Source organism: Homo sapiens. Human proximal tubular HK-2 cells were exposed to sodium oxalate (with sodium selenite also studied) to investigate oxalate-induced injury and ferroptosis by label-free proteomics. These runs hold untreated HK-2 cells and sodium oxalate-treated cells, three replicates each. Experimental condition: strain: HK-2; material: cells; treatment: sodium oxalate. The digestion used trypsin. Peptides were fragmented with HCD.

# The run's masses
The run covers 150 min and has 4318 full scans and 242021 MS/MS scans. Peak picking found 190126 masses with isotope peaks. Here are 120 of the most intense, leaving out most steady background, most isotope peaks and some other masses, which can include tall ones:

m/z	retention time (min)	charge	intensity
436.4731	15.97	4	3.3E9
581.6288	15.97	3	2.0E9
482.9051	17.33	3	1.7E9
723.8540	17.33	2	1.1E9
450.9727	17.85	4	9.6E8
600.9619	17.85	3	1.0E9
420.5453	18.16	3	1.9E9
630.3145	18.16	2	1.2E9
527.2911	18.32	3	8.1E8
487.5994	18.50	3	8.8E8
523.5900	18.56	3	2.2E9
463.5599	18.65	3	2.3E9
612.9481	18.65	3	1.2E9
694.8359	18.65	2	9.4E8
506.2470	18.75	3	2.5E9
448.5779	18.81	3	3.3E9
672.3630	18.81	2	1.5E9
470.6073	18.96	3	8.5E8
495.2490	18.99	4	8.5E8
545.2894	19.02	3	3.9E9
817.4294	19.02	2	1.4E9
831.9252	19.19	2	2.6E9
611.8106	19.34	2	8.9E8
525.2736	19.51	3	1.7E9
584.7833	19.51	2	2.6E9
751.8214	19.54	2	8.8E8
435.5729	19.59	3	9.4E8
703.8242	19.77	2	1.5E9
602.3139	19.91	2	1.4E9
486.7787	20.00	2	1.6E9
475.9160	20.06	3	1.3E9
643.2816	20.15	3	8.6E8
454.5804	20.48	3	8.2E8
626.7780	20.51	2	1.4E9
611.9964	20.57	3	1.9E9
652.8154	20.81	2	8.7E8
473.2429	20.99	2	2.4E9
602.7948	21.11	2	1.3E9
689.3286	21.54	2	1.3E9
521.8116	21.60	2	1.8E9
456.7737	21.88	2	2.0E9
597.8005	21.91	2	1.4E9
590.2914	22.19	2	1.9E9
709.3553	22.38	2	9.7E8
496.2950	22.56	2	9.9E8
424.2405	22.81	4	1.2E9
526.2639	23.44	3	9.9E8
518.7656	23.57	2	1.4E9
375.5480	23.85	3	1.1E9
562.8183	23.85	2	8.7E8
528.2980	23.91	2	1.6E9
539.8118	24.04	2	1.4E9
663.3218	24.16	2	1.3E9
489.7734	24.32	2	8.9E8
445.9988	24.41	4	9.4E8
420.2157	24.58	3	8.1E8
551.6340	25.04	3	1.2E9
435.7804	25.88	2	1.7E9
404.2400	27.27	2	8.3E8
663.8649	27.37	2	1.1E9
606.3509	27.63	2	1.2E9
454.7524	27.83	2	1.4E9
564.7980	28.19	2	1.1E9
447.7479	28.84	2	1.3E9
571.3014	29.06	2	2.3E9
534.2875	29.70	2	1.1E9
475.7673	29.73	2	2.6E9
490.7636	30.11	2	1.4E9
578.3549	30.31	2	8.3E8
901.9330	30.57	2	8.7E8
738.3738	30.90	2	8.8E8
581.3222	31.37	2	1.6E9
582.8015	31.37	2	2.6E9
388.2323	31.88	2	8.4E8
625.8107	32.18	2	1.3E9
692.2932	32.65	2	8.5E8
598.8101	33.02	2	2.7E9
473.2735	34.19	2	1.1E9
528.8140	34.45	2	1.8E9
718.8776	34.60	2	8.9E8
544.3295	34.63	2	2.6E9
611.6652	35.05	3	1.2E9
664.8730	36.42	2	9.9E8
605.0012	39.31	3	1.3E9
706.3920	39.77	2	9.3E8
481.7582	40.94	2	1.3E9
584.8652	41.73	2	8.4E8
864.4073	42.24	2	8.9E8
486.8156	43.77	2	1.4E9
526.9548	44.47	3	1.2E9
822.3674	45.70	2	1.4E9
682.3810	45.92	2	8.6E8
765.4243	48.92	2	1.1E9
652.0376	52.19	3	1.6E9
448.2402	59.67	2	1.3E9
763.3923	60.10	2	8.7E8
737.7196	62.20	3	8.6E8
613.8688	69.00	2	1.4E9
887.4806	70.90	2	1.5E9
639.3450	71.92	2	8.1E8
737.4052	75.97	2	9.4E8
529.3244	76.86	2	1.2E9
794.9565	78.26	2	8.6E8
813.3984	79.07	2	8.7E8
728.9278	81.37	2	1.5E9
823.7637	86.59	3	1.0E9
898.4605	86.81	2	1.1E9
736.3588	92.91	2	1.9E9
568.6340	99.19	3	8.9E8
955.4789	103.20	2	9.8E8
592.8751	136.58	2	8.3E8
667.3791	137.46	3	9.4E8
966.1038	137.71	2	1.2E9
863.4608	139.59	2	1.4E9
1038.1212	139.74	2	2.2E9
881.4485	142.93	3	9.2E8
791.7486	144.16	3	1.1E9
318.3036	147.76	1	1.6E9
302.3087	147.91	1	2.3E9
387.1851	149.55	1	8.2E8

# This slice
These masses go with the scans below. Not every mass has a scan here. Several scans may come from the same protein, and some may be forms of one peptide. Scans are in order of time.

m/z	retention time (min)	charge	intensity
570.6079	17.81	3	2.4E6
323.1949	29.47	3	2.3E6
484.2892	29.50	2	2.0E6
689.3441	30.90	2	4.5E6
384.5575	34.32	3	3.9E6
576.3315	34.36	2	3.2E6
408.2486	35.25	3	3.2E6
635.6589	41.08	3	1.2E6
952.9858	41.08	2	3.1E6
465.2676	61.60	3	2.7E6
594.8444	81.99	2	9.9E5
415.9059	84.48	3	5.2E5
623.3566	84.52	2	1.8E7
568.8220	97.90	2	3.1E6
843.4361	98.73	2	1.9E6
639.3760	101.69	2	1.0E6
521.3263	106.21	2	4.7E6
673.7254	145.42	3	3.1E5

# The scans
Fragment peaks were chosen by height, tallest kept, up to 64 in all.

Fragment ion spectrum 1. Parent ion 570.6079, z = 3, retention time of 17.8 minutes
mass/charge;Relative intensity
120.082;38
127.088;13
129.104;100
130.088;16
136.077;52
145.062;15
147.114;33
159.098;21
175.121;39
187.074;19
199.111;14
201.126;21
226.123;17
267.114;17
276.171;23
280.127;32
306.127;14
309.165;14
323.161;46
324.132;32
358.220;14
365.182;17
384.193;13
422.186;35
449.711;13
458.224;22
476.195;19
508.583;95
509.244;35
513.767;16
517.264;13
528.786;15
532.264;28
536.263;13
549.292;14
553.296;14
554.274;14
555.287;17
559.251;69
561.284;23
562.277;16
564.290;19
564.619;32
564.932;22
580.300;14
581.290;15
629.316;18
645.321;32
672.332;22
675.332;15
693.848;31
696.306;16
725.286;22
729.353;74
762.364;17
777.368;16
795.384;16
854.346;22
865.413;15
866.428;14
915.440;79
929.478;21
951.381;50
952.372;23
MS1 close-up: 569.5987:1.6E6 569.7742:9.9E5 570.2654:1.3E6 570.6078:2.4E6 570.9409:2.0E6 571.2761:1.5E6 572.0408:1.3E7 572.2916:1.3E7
Best hit: DAHEDKVWGLHC[+57.0215]SR
Probability: 99%
From: Transducin beta-like protein 3 (TBL3, Q12788)
What each peak is: 175.12 (y1) | 187.07 (b2) | 280.13 (y4++) | 306.13 (b3-H2O) | 324.13 (b3) | 365.18 (y6++) | 422.19 (y3) | 449.71 (y7-NH3++) | 458.22 (y7++) | 508.58 (y12+++) | 532.26 (y13+++) | 559.25 (y4) | 564.93 (prec-NH3+++) | 629.32 (y10++) | 672.33 (y5) | 693.85 (y11++) | 696.31 (b6) | 729.35 (y6) | 762.36 (y12++) | 777.37 (b7-H2O) | 795.38 (b7) | 915.44 (y7)

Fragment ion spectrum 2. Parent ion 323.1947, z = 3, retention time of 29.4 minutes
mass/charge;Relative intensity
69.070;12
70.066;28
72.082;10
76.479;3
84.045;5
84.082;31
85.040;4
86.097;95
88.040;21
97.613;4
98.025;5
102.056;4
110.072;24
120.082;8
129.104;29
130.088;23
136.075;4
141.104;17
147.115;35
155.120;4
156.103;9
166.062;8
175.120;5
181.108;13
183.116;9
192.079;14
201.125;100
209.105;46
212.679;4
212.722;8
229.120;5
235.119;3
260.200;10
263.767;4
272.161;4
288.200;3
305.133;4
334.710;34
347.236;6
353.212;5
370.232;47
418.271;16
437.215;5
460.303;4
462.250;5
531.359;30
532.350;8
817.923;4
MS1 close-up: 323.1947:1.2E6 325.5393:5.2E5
Best hit: DIAHLASLK
Probability: 99%
From: Leucine-rich repeat-containing protein 47 (LRRC47, Q8N1G4)
What each peak is: 84.08 (Imm-K-NH3) | 86.10 (Imm-L/I) | 88.04 (a1) | 110.07 (Imm-H) | 129.10 (y1-H2O) | 130.09 (y1-NH3) | 147.12 (y1) | 201.13 (a2) | 209.11 (int. AH) | 229.12 (b2) | 260.20 (y2) | 272.16 (a3) | 334.71 (y6++) | 347.24 (y3) | 370.23 (y7++) | 418.27 (y4) | 437.22 (b4) | 531.36 (y5)

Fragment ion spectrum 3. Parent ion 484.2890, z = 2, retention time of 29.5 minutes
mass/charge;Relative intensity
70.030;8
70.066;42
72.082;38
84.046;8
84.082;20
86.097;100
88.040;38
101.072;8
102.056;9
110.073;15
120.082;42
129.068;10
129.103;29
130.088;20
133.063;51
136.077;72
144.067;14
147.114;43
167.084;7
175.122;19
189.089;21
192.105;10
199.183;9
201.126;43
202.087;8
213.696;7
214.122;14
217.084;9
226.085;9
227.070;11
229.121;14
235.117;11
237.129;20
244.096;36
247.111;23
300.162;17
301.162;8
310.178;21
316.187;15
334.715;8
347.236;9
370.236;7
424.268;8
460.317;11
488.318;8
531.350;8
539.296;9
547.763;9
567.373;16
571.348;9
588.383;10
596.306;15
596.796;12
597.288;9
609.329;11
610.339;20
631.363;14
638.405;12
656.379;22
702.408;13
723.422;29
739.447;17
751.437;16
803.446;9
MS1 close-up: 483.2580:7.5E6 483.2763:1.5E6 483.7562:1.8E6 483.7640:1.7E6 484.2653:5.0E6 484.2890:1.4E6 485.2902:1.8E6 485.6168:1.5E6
Best hit: DIAHLASLK
Probability: 40%
From: Leucine-rich repeat-containing protein 47 (LRRC47, Q8N1G4), if the peptide is right
What each peak is: 84.08 (Imm-K-NH3) | 86.10 (Imm-L/I) | 88.04 (a1) | 110.07 (Imm-H) | 129.10 (y1-H2O) | 130.09 (y1-NH3) | 147.11 (y1) | 201.13 (a2) | 229.12 (b2) | 300.16 (b3) | 334.72 (y6++) | 347.24 (y3) | 370.24 (y7++) | 531.35 (y5) | 739.45 (y7) | 803.45 (b8-H2O)

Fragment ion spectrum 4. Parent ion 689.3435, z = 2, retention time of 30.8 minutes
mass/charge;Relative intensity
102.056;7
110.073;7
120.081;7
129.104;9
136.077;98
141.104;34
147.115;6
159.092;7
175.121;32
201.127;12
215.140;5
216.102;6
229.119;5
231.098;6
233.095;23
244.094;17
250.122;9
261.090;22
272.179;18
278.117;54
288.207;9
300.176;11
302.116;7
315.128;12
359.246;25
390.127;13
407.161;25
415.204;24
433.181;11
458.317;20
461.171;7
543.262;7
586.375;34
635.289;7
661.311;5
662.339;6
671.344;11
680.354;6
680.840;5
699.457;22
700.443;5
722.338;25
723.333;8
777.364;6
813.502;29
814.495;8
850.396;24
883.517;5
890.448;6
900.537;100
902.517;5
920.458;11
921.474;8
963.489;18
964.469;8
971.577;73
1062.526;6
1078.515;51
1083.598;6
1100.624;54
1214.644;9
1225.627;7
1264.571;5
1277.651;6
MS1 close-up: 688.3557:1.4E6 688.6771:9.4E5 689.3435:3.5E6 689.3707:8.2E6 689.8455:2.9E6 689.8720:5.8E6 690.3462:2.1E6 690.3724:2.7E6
Best hit: IWDLQSC[+57.0215]QATR
Probability: 99%
From: Transducin beta-like protein 3 (TBL3, Q12788)
What each peak is: 159.09 (Imm-W) | 175.12 (y1) | 272.18 (a2) | 300.18 (b2) | 415.20 (b3) | 635.29 (y5) | 680.84 (prec-NH3++) | 722.34 (y6) | 850.40 (y7) | 963.49 (y8) | 1078.52 (y9) | 1264.57 (y10)

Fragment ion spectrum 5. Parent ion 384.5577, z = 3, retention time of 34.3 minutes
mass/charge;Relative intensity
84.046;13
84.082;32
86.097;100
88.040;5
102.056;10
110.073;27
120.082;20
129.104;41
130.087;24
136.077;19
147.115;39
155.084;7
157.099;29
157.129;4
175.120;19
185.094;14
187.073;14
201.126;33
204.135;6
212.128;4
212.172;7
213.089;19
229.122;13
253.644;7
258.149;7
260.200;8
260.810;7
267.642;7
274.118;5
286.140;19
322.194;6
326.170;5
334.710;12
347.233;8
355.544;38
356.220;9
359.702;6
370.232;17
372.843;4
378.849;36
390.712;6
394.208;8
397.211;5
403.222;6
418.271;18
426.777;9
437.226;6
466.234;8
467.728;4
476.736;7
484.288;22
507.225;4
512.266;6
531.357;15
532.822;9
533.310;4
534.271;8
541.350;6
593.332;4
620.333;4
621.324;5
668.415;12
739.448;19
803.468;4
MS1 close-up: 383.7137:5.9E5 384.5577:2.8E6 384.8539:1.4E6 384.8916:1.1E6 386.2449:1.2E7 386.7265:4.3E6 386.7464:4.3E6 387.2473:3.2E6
Against scan 2, this peptide measures about 184.09 Da heavier. The peaks in common include that scan's y1, y2, y3, y4, y5, y6++ and y7++.
Best hit: SPDIAHLASLK
Probability: 99%
From: Leucine-rich repeat-containing protein 47 (LRRC47, Q8N1G4)
What each peak is: 84.08 (Imm-K-NH3) | 86.10 (Imm-L/I) | 88.04 (Imm-D) | 110.07 (Imm-H) | 129.10 (y1-H2O) | 130.09 (y1-NH3) | 147.12 (y1) | 157.10 (a2) | 185.09 (b2) | 201.13 (y4-NH3++) | 213.09 (int. PD) | 229.12 (int. DI) | 260.20 (y2) | 322.19 (int. IAH) | 334.71 (y6++) | 347.23 (y3) | 355.54 (y10+++) | 370.23 (y7++) | 394.21 (b8-H2O++) | 397.21 (int. PDIA) | 403.22 (b8++) | 418.27 (y4) | 426.78 (y8++) | 466.23 (b5-H2O) | 484.29 (y9++) | 531.36 (y5) | 534.27 (int. PDIAH) | 668.42 (y6) | 739.45 (y7)

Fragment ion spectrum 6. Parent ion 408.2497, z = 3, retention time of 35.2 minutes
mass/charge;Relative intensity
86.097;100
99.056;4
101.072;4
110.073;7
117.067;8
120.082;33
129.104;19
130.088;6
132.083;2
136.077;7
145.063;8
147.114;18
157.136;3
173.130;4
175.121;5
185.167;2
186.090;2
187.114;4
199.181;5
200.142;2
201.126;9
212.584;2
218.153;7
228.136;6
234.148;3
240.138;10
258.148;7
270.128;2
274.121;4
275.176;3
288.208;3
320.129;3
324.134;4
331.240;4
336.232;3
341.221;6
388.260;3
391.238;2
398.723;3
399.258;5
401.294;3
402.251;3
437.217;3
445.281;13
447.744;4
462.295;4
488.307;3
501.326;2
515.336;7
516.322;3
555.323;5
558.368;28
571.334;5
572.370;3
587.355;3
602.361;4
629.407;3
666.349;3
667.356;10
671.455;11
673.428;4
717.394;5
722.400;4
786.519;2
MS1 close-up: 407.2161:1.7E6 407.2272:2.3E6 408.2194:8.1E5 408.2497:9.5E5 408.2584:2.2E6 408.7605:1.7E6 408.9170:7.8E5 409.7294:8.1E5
Best hit: LGEHLTAILQK
Probability: 99%
From: Cullin-4B (CUL4B, Q13620) (or a close relative)
What each peak is: 86.10 (Imm-L/I) | 101.07 (Imm-Q) | 110.07 (Imm-H) | 129.10 (y1-H2O) | 130.09 (y1-NH3) | 147.11 (y1) | 258.15 (y2-NH3) | 275.18 (y2) | 324.13 (int. GEH) | 388.26 (y3) | 402.25 (prec-H2O+++) | 437.22 (b4) | 462.30 (y8++) | 555.32 (y10++) | 572.37 (y5) | 673.43 (y6) | 722.40 (b7) | 786.52 (y7)

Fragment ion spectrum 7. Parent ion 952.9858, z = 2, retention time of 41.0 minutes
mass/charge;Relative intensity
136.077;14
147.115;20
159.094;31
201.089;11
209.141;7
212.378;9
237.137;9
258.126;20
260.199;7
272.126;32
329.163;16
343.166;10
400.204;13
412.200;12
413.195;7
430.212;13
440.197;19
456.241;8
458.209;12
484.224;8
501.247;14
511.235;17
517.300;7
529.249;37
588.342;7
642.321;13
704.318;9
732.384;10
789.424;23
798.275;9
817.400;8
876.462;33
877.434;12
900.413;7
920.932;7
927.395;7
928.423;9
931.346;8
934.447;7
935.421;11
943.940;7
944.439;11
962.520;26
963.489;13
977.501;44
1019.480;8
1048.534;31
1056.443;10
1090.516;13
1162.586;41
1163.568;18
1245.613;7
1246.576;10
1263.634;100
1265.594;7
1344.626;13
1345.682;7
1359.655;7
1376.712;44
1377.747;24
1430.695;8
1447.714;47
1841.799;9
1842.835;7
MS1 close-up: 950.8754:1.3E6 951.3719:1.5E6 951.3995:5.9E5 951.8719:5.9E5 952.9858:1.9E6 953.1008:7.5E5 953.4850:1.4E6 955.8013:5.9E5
Best hit: EAAWAITNATSGGSAEQIK
Probability: 99%
From: Importin subunit alpha-5 (KPNA1, P52294)
What each peak is: 147.12 (y1) | 159.09 (Imm-W) | 201.09 (b2) | 258.13 (int. AW) | 260.20 (y2) | 272.13 (b3) | 329.16 (int. AAW) | 400.20 (int. AAWA) | 430.21 (y9-NH3++) | 440.20 (b4-H2O) | 458.21 (b4) | 501.25 (a5) | 511.24 (b5-H2O) | 517.30 (y4) | 529.25 (b5) | 588.34 (y5) | 642.32 (b6) | 732.38 (y7) | 789.42 (y8) | 817.40 (y16++) | 876.46 (y9) | 977.50 (y10) | 1048.53 (y11) | 1162.59 (y12) | 1245.61 (y13-H2O) | 1246.58 (y13-NH3) | 1263.63 (y13) | 1359.66 (y14-NH3) | 1376.71 (y14) | 1430.70 (y15-NH3)

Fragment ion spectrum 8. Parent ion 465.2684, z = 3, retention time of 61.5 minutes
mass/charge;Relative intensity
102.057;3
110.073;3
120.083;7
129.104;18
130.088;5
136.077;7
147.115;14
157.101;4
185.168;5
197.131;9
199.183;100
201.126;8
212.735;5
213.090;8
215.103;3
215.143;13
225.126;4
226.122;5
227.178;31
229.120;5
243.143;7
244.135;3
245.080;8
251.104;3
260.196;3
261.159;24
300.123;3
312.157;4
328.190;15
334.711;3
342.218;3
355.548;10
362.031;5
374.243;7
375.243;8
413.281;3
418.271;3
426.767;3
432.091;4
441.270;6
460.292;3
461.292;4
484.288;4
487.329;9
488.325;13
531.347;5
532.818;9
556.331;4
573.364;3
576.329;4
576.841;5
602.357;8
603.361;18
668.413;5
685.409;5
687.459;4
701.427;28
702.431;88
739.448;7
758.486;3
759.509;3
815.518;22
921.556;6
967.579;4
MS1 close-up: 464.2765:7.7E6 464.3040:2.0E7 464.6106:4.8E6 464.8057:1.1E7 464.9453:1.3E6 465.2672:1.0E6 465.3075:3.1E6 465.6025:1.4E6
Against scan 5, this peptide measures about 242.13 Da heavier. Recurring here: that scan's y2, y4, y5, y6, y6++, y7, y8++ and y9++.
Best hit: ELSPDIAHLASLK
Probability: 90%
From: Leucine-rich repeat-containing protein 47 (LRRC47, Q8N1G4)
What each peak is: 102.06 (a1) | 110.07 (Imm-H) | 129.10 (y1-H2O) | 130.09 (y1-NH3) | 147.12 (y1) | 201.13 (y4-NH3++) | 215.14 (a2) | 225.13 (b2-H2O) | 260.20 (y2) | 312.16 (b3-H2O) | 334.71 (y6++) | 418.27 (y4) | 426.77 (y8++) | 484.29 (y9++) | 531.35 (y5) | 532.82 (y10++) | 576.33 (y11++) | 668.41 (y6) | 739.45 (y7) | 967.58 (y9)

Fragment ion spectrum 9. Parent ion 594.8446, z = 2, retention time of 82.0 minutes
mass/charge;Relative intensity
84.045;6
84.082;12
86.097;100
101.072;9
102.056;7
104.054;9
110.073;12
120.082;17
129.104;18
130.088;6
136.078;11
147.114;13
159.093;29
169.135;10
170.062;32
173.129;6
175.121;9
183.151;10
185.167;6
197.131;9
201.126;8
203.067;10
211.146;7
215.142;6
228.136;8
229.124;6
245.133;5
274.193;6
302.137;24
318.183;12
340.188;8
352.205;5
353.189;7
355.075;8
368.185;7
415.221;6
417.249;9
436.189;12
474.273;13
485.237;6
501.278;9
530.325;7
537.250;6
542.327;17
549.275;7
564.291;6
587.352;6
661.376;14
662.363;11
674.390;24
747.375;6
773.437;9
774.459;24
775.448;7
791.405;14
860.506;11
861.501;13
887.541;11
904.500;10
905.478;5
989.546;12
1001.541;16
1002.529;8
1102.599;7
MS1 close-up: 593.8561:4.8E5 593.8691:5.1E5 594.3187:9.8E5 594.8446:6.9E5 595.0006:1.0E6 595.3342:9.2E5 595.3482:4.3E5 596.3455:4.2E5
Best hit: SDVIIMLVGNK
Probability: 99%
From: Ras-related protein Rab-6A (RAB6A, P20340) (or a close relative)
What each peak is: 84.08 (Imm-K-NH3) | 86.10 (Imm-L/I) | 104.05 (Imm-M) | 129.10 (y1-H2O) | 130.09 (y1-NH3) | 147.11 (y1) | 203.07 (b2) | 302.14 (b3) | 318.18 (y3) | 415.22 (b4) | 417.25 (y4) | 530.33 (y5) | 542.33 (y10-H2O++) | 661.38 (y6) | 774.46 (y7) | 887.54 (y8)

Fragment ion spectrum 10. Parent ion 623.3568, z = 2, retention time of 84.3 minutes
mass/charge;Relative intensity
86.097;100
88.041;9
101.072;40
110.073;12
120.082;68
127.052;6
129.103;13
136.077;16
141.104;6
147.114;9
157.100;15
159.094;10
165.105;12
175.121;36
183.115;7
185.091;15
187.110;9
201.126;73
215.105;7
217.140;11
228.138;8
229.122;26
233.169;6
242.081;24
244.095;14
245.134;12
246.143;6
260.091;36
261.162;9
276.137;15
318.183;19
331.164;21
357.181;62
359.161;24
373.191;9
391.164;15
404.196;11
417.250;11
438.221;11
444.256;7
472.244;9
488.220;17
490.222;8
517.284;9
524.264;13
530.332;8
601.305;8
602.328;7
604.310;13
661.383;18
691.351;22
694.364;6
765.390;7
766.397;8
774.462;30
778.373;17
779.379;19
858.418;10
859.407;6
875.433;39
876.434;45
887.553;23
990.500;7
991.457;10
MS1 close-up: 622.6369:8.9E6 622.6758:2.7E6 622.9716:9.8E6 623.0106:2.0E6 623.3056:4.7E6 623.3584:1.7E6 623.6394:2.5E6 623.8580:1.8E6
Compared with scan 9, this peptide measures about 57.02 Da heavier. Recurring here: scan 9's y1, y3, y4, y5, y6, y7 and y8. Moved by the same mass: that scan's b2 to 260.09 (b3 here), b3 to 359.16 (b4 here), b4 to 472.24 (b5 here).
Best hit: GSDVIIMLVGNK
Probability: 99%
From: Ras-related protein Rab-6A (RAB6A, P20340) (or a close relative)
What each peak is: 86.10 (Imm-L/I) | 88.04 (Imm-D) | 127.05 (b2-H2O) | 129.10 (y1-H2O) | 147.11 (y1) | 242.08 (b3-H2O) | 260.09 (b3) | 261.16 (y2) | 318.18 (y3) | 331.16 (a4) | 359.16 (b4) | 417.25 (y4) | 472.24 (b5) | 530.33 (y5) | 661.38 (y6) | 774.46 (y7) | 887.55 (y8)

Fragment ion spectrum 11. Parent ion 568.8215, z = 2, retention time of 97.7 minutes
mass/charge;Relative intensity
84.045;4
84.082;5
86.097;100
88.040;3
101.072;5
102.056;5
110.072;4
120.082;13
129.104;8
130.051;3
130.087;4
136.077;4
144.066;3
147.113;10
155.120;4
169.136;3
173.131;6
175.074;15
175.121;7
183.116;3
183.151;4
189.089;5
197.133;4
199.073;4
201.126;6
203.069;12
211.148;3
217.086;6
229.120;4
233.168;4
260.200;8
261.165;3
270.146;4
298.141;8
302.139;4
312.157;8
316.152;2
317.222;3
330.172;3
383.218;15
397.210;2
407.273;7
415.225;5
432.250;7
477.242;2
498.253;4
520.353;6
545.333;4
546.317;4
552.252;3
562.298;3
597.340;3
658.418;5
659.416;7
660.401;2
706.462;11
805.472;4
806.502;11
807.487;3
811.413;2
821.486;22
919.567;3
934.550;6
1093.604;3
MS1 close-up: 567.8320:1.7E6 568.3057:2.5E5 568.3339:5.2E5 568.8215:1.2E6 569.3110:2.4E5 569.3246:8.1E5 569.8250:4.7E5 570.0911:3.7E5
Best hit: DSLDSVLFLK
Probability: 99%
From: Cullin-4B (CUL4B, Q13620) (or a close relative)
What each peak is: 84.08 (Imm-K-NH3) | 86.10 (Imm-L/I) | 88.04 (a1) | 120.08 (Imm-F) | 129.10 (y1-H2O) | 130.09 (y1-NH3) | 147.11 (y1) | 173.13 (int. SL-CO) | 175.07 (a2) | 183.12 (int. SL-H2O) | 201.13 (int. SL) | 203.07 (b2) | 229.12 (int. LD) | 260.20 (y2) | 298.14 (b3-H2O) | 302.14 (int. DSV) | 316.15 (b3) | 407.27 (y3) | 415.23 (int. LDSV) | 520.35 (y4) | 706.46 (y6) | 821.49 (y7) | 934.55 (y8)

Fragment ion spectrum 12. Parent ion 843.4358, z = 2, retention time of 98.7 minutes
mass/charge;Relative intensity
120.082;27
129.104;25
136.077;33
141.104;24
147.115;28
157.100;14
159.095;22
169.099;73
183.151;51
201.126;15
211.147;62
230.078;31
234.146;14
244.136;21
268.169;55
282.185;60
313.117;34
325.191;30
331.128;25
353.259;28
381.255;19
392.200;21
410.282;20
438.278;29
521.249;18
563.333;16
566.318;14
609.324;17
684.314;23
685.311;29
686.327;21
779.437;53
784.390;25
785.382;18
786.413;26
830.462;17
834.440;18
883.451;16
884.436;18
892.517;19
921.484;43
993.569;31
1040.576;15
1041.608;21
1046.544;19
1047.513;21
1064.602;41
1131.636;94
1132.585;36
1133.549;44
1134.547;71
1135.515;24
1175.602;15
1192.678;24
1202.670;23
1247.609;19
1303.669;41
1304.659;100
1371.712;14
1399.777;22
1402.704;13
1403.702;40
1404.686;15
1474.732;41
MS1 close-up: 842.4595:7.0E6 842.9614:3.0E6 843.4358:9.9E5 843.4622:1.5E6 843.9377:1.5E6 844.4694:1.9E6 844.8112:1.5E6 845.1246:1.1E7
Best hit: DNTYQATIGIDFLSK
Probability: 99%
From: Ras-related protein Rab-6A (RAB6A, P20340) (or a close relative)
What each peak is: 120.08 (Imm-F) | 129.10 (y1-H2O) | 136.08 (Imm-Y) | 147.12 (y1) | 230.08 (b2) | 234.15 (y2) | 313.12 (b3-H2O) | 331.13 (b3) | 609.32 (y5) | 779.44 (y7) | 892.52 (y8) | 993.57 (y9) | 1064.60 (y10) | 1192.68 (y11)

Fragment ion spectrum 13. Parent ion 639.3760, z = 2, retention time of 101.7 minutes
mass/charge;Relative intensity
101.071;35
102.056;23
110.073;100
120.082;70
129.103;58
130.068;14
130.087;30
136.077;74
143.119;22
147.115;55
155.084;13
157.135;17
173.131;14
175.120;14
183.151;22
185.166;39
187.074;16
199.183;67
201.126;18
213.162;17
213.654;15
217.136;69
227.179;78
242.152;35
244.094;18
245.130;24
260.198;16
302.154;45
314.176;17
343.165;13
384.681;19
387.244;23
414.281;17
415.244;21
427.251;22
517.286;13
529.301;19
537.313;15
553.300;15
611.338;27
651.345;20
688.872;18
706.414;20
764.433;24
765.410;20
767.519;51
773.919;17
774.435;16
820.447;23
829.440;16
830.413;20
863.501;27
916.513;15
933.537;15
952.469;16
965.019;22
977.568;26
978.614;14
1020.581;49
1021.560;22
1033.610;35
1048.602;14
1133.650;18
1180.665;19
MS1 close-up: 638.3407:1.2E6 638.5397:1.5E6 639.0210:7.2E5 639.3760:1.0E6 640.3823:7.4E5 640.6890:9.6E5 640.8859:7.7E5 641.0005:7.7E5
Best hit: PFGLVINLNYK
Probability: 99%
From: Translocon-associated protein subunit alpha (SSR1, P43307)
What each peak is: 120.08 (Imm-F) | 129.10 (y1-H2O) | 130.09 (y1-NH3) | 136.08 (Imm-Y) | 147.12 (y1) | 217.14 (a2) | 245.13 (b2) | 302.15 (b3) | 387.24 (a4) | 415.24 (b4) | 537.31 (y4) | 651.35 (y5) | 764.43 (y6) | 863.50 (y7) | 1033.61 (y9) | 1180.67 (y10)

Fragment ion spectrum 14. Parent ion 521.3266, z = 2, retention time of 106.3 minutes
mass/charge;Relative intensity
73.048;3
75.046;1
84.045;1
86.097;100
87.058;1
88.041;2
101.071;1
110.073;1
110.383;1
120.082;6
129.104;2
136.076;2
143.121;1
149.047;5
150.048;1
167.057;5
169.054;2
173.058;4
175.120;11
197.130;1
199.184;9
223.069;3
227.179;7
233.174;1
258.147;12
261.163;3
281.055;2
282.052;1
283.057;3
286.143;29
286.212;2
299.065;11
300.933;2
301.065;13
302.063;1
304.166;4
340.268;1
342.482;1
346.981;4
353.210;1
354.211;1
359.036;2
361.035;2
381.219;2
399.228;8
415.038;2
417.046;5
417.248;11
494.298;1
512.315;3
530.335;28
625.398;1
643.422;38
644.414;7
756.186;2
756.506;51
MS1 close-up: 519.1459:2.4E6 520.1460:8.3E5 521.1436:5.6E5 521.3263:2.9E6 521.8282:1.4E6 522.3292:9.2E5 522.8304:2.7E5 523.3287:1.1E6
Best hit: DGILLLIER
Probability: 99%
From: Cullin-4B (CUL4B, Q13620) (or a close relative)
What each peak is: 84.05 (Imm-E-H2O) | 86.10 (Imm-L/I) | 88.04 (a1) | 173.06 (b2) | 175.12 (y1) | 199.18 (int. IL-CO) | 227.18 (int. IL) | 258.15 (a3) | 286.14 (b3) | 304.17 (y2) | 381.22 (b4-H2O) | 399.23 (b4) | 417.25 (y3) | 494.30 (b5-H2O) | 512.32 (b5) | 530.34 (y4) | 625.40 (b6) | 643.42 (y5) | 756.51 (y6)

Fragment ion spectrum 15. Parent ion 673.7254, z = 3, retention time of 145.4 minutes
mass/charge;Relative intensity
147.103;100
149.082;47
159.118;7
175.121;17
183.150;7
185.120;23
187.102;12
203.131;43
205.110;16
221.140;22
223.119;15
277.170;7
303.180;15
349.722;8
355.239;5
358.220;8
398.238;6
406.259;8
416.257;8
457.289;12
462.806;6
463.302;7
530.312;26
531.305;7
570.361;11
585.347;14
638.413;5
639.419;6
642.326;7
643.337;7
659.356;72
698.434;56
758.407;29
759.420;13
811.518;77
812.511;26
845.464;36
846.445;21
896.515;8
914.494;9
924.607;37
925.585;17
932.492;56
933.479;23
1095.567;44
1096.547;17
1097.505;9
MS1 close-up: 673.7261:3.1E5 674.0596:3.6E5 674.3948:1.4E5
Best hit: IPLFVQLLYSSVENIQR
Probability: 99%
From: Junction plakoglobin (JUP, P14923)
What each peak is: 175.12 (y1) | 183.15 (a2) | 303.18 (y2) | 355.24 (int. QLL) | 358.22 (int. PLF) | 457.29 (int. PLFV) | 530.31 (y4) | 585.35 (int. PLFVQ) | 642.33 (y5-NH3) | 659.36 (y5) | 698.43 (b6) | 811.52 (b7) | 845.46 (y7) | 914.49 (y8-H2O) | 924.61 (b8) | 932.49 (y8) | 1095.57 (y9)

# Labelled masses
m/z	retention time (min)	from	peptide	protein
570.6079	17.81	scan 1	DAHEDKVWGLHC[+57.0215]SR	TBL3
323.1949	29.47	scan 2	DIAHLASLK	LRRC47
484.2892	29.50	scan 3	DIAHLASLK (only a guess)	LRRC47, if the peptide is right
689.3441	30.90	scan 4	IWDLQSC[+57.0215]QATR	TBL3
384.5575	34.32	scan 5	SPDIAHLASLK	LRRC47
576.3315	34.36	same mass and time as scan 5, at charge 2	SPDIAHLASLK	LRRC47
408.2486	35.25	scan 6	LGEHLTAILQK	CUL4B (or a close relative)
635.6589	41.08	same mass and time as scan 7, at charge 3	EAAWAITNATSGGSAEQIK	KPNA1
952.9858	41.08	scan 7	EAAWAITNATSGGSAEQIK	KPNA1
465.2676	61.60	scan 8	ELSPDIAHLASLK	LRRC47
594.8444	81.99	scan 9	SDVIIMLVGNK	RAB6A (or a close relative)
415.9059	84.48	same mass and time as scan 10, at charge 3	GSDVIIMLVGNK	RAB6A (or a close relative)
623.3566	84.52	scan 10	GSDVIIMLVGNK	RAB6A (or a close relative)
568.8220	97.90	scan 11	DSLDSVLFLK	CUL4B (or a close relative)
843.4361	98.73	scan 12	DNTYQATIGIDFLSK	RAB6A (or a close relative)
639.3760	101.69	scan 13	PFGLVINLNYK	SSR1
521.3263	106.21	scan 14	DGILLLIER	CUL4B (or a close relative)
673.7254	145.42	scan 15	IPLFVQLLYSSVENIQR	JUP

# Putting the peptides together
- Scans 1 and 4: 2 peptides of Transducin beta-like protein 3 (TBL3, Q12788). These scans cover residues 221-231 and 602-615 of its 808 residues.
- Scans 2, 5 and 8: 3 peptides of Leucine-rich repeat-containing protein 47 (LRRC47, Q8N1G4). These scans cover residues 193-205 of its 583 residues. Scan 3 may belong here too.
- Scans 6, 11 and 14: 3 peptides of Cullin-4B (CUL4B, Q13620). These scans cover residues 278-287, 348-356 and 449-459 of its 913 residues. Each could also come from a close relative.
- Scans 9, 10 and 12: 3 peptides of Ras-related protein Rab-6A (RAB6A, P20340). These scans cover residues 39-53 and 116-127 of its 208 residues. Each could also come from a close relative.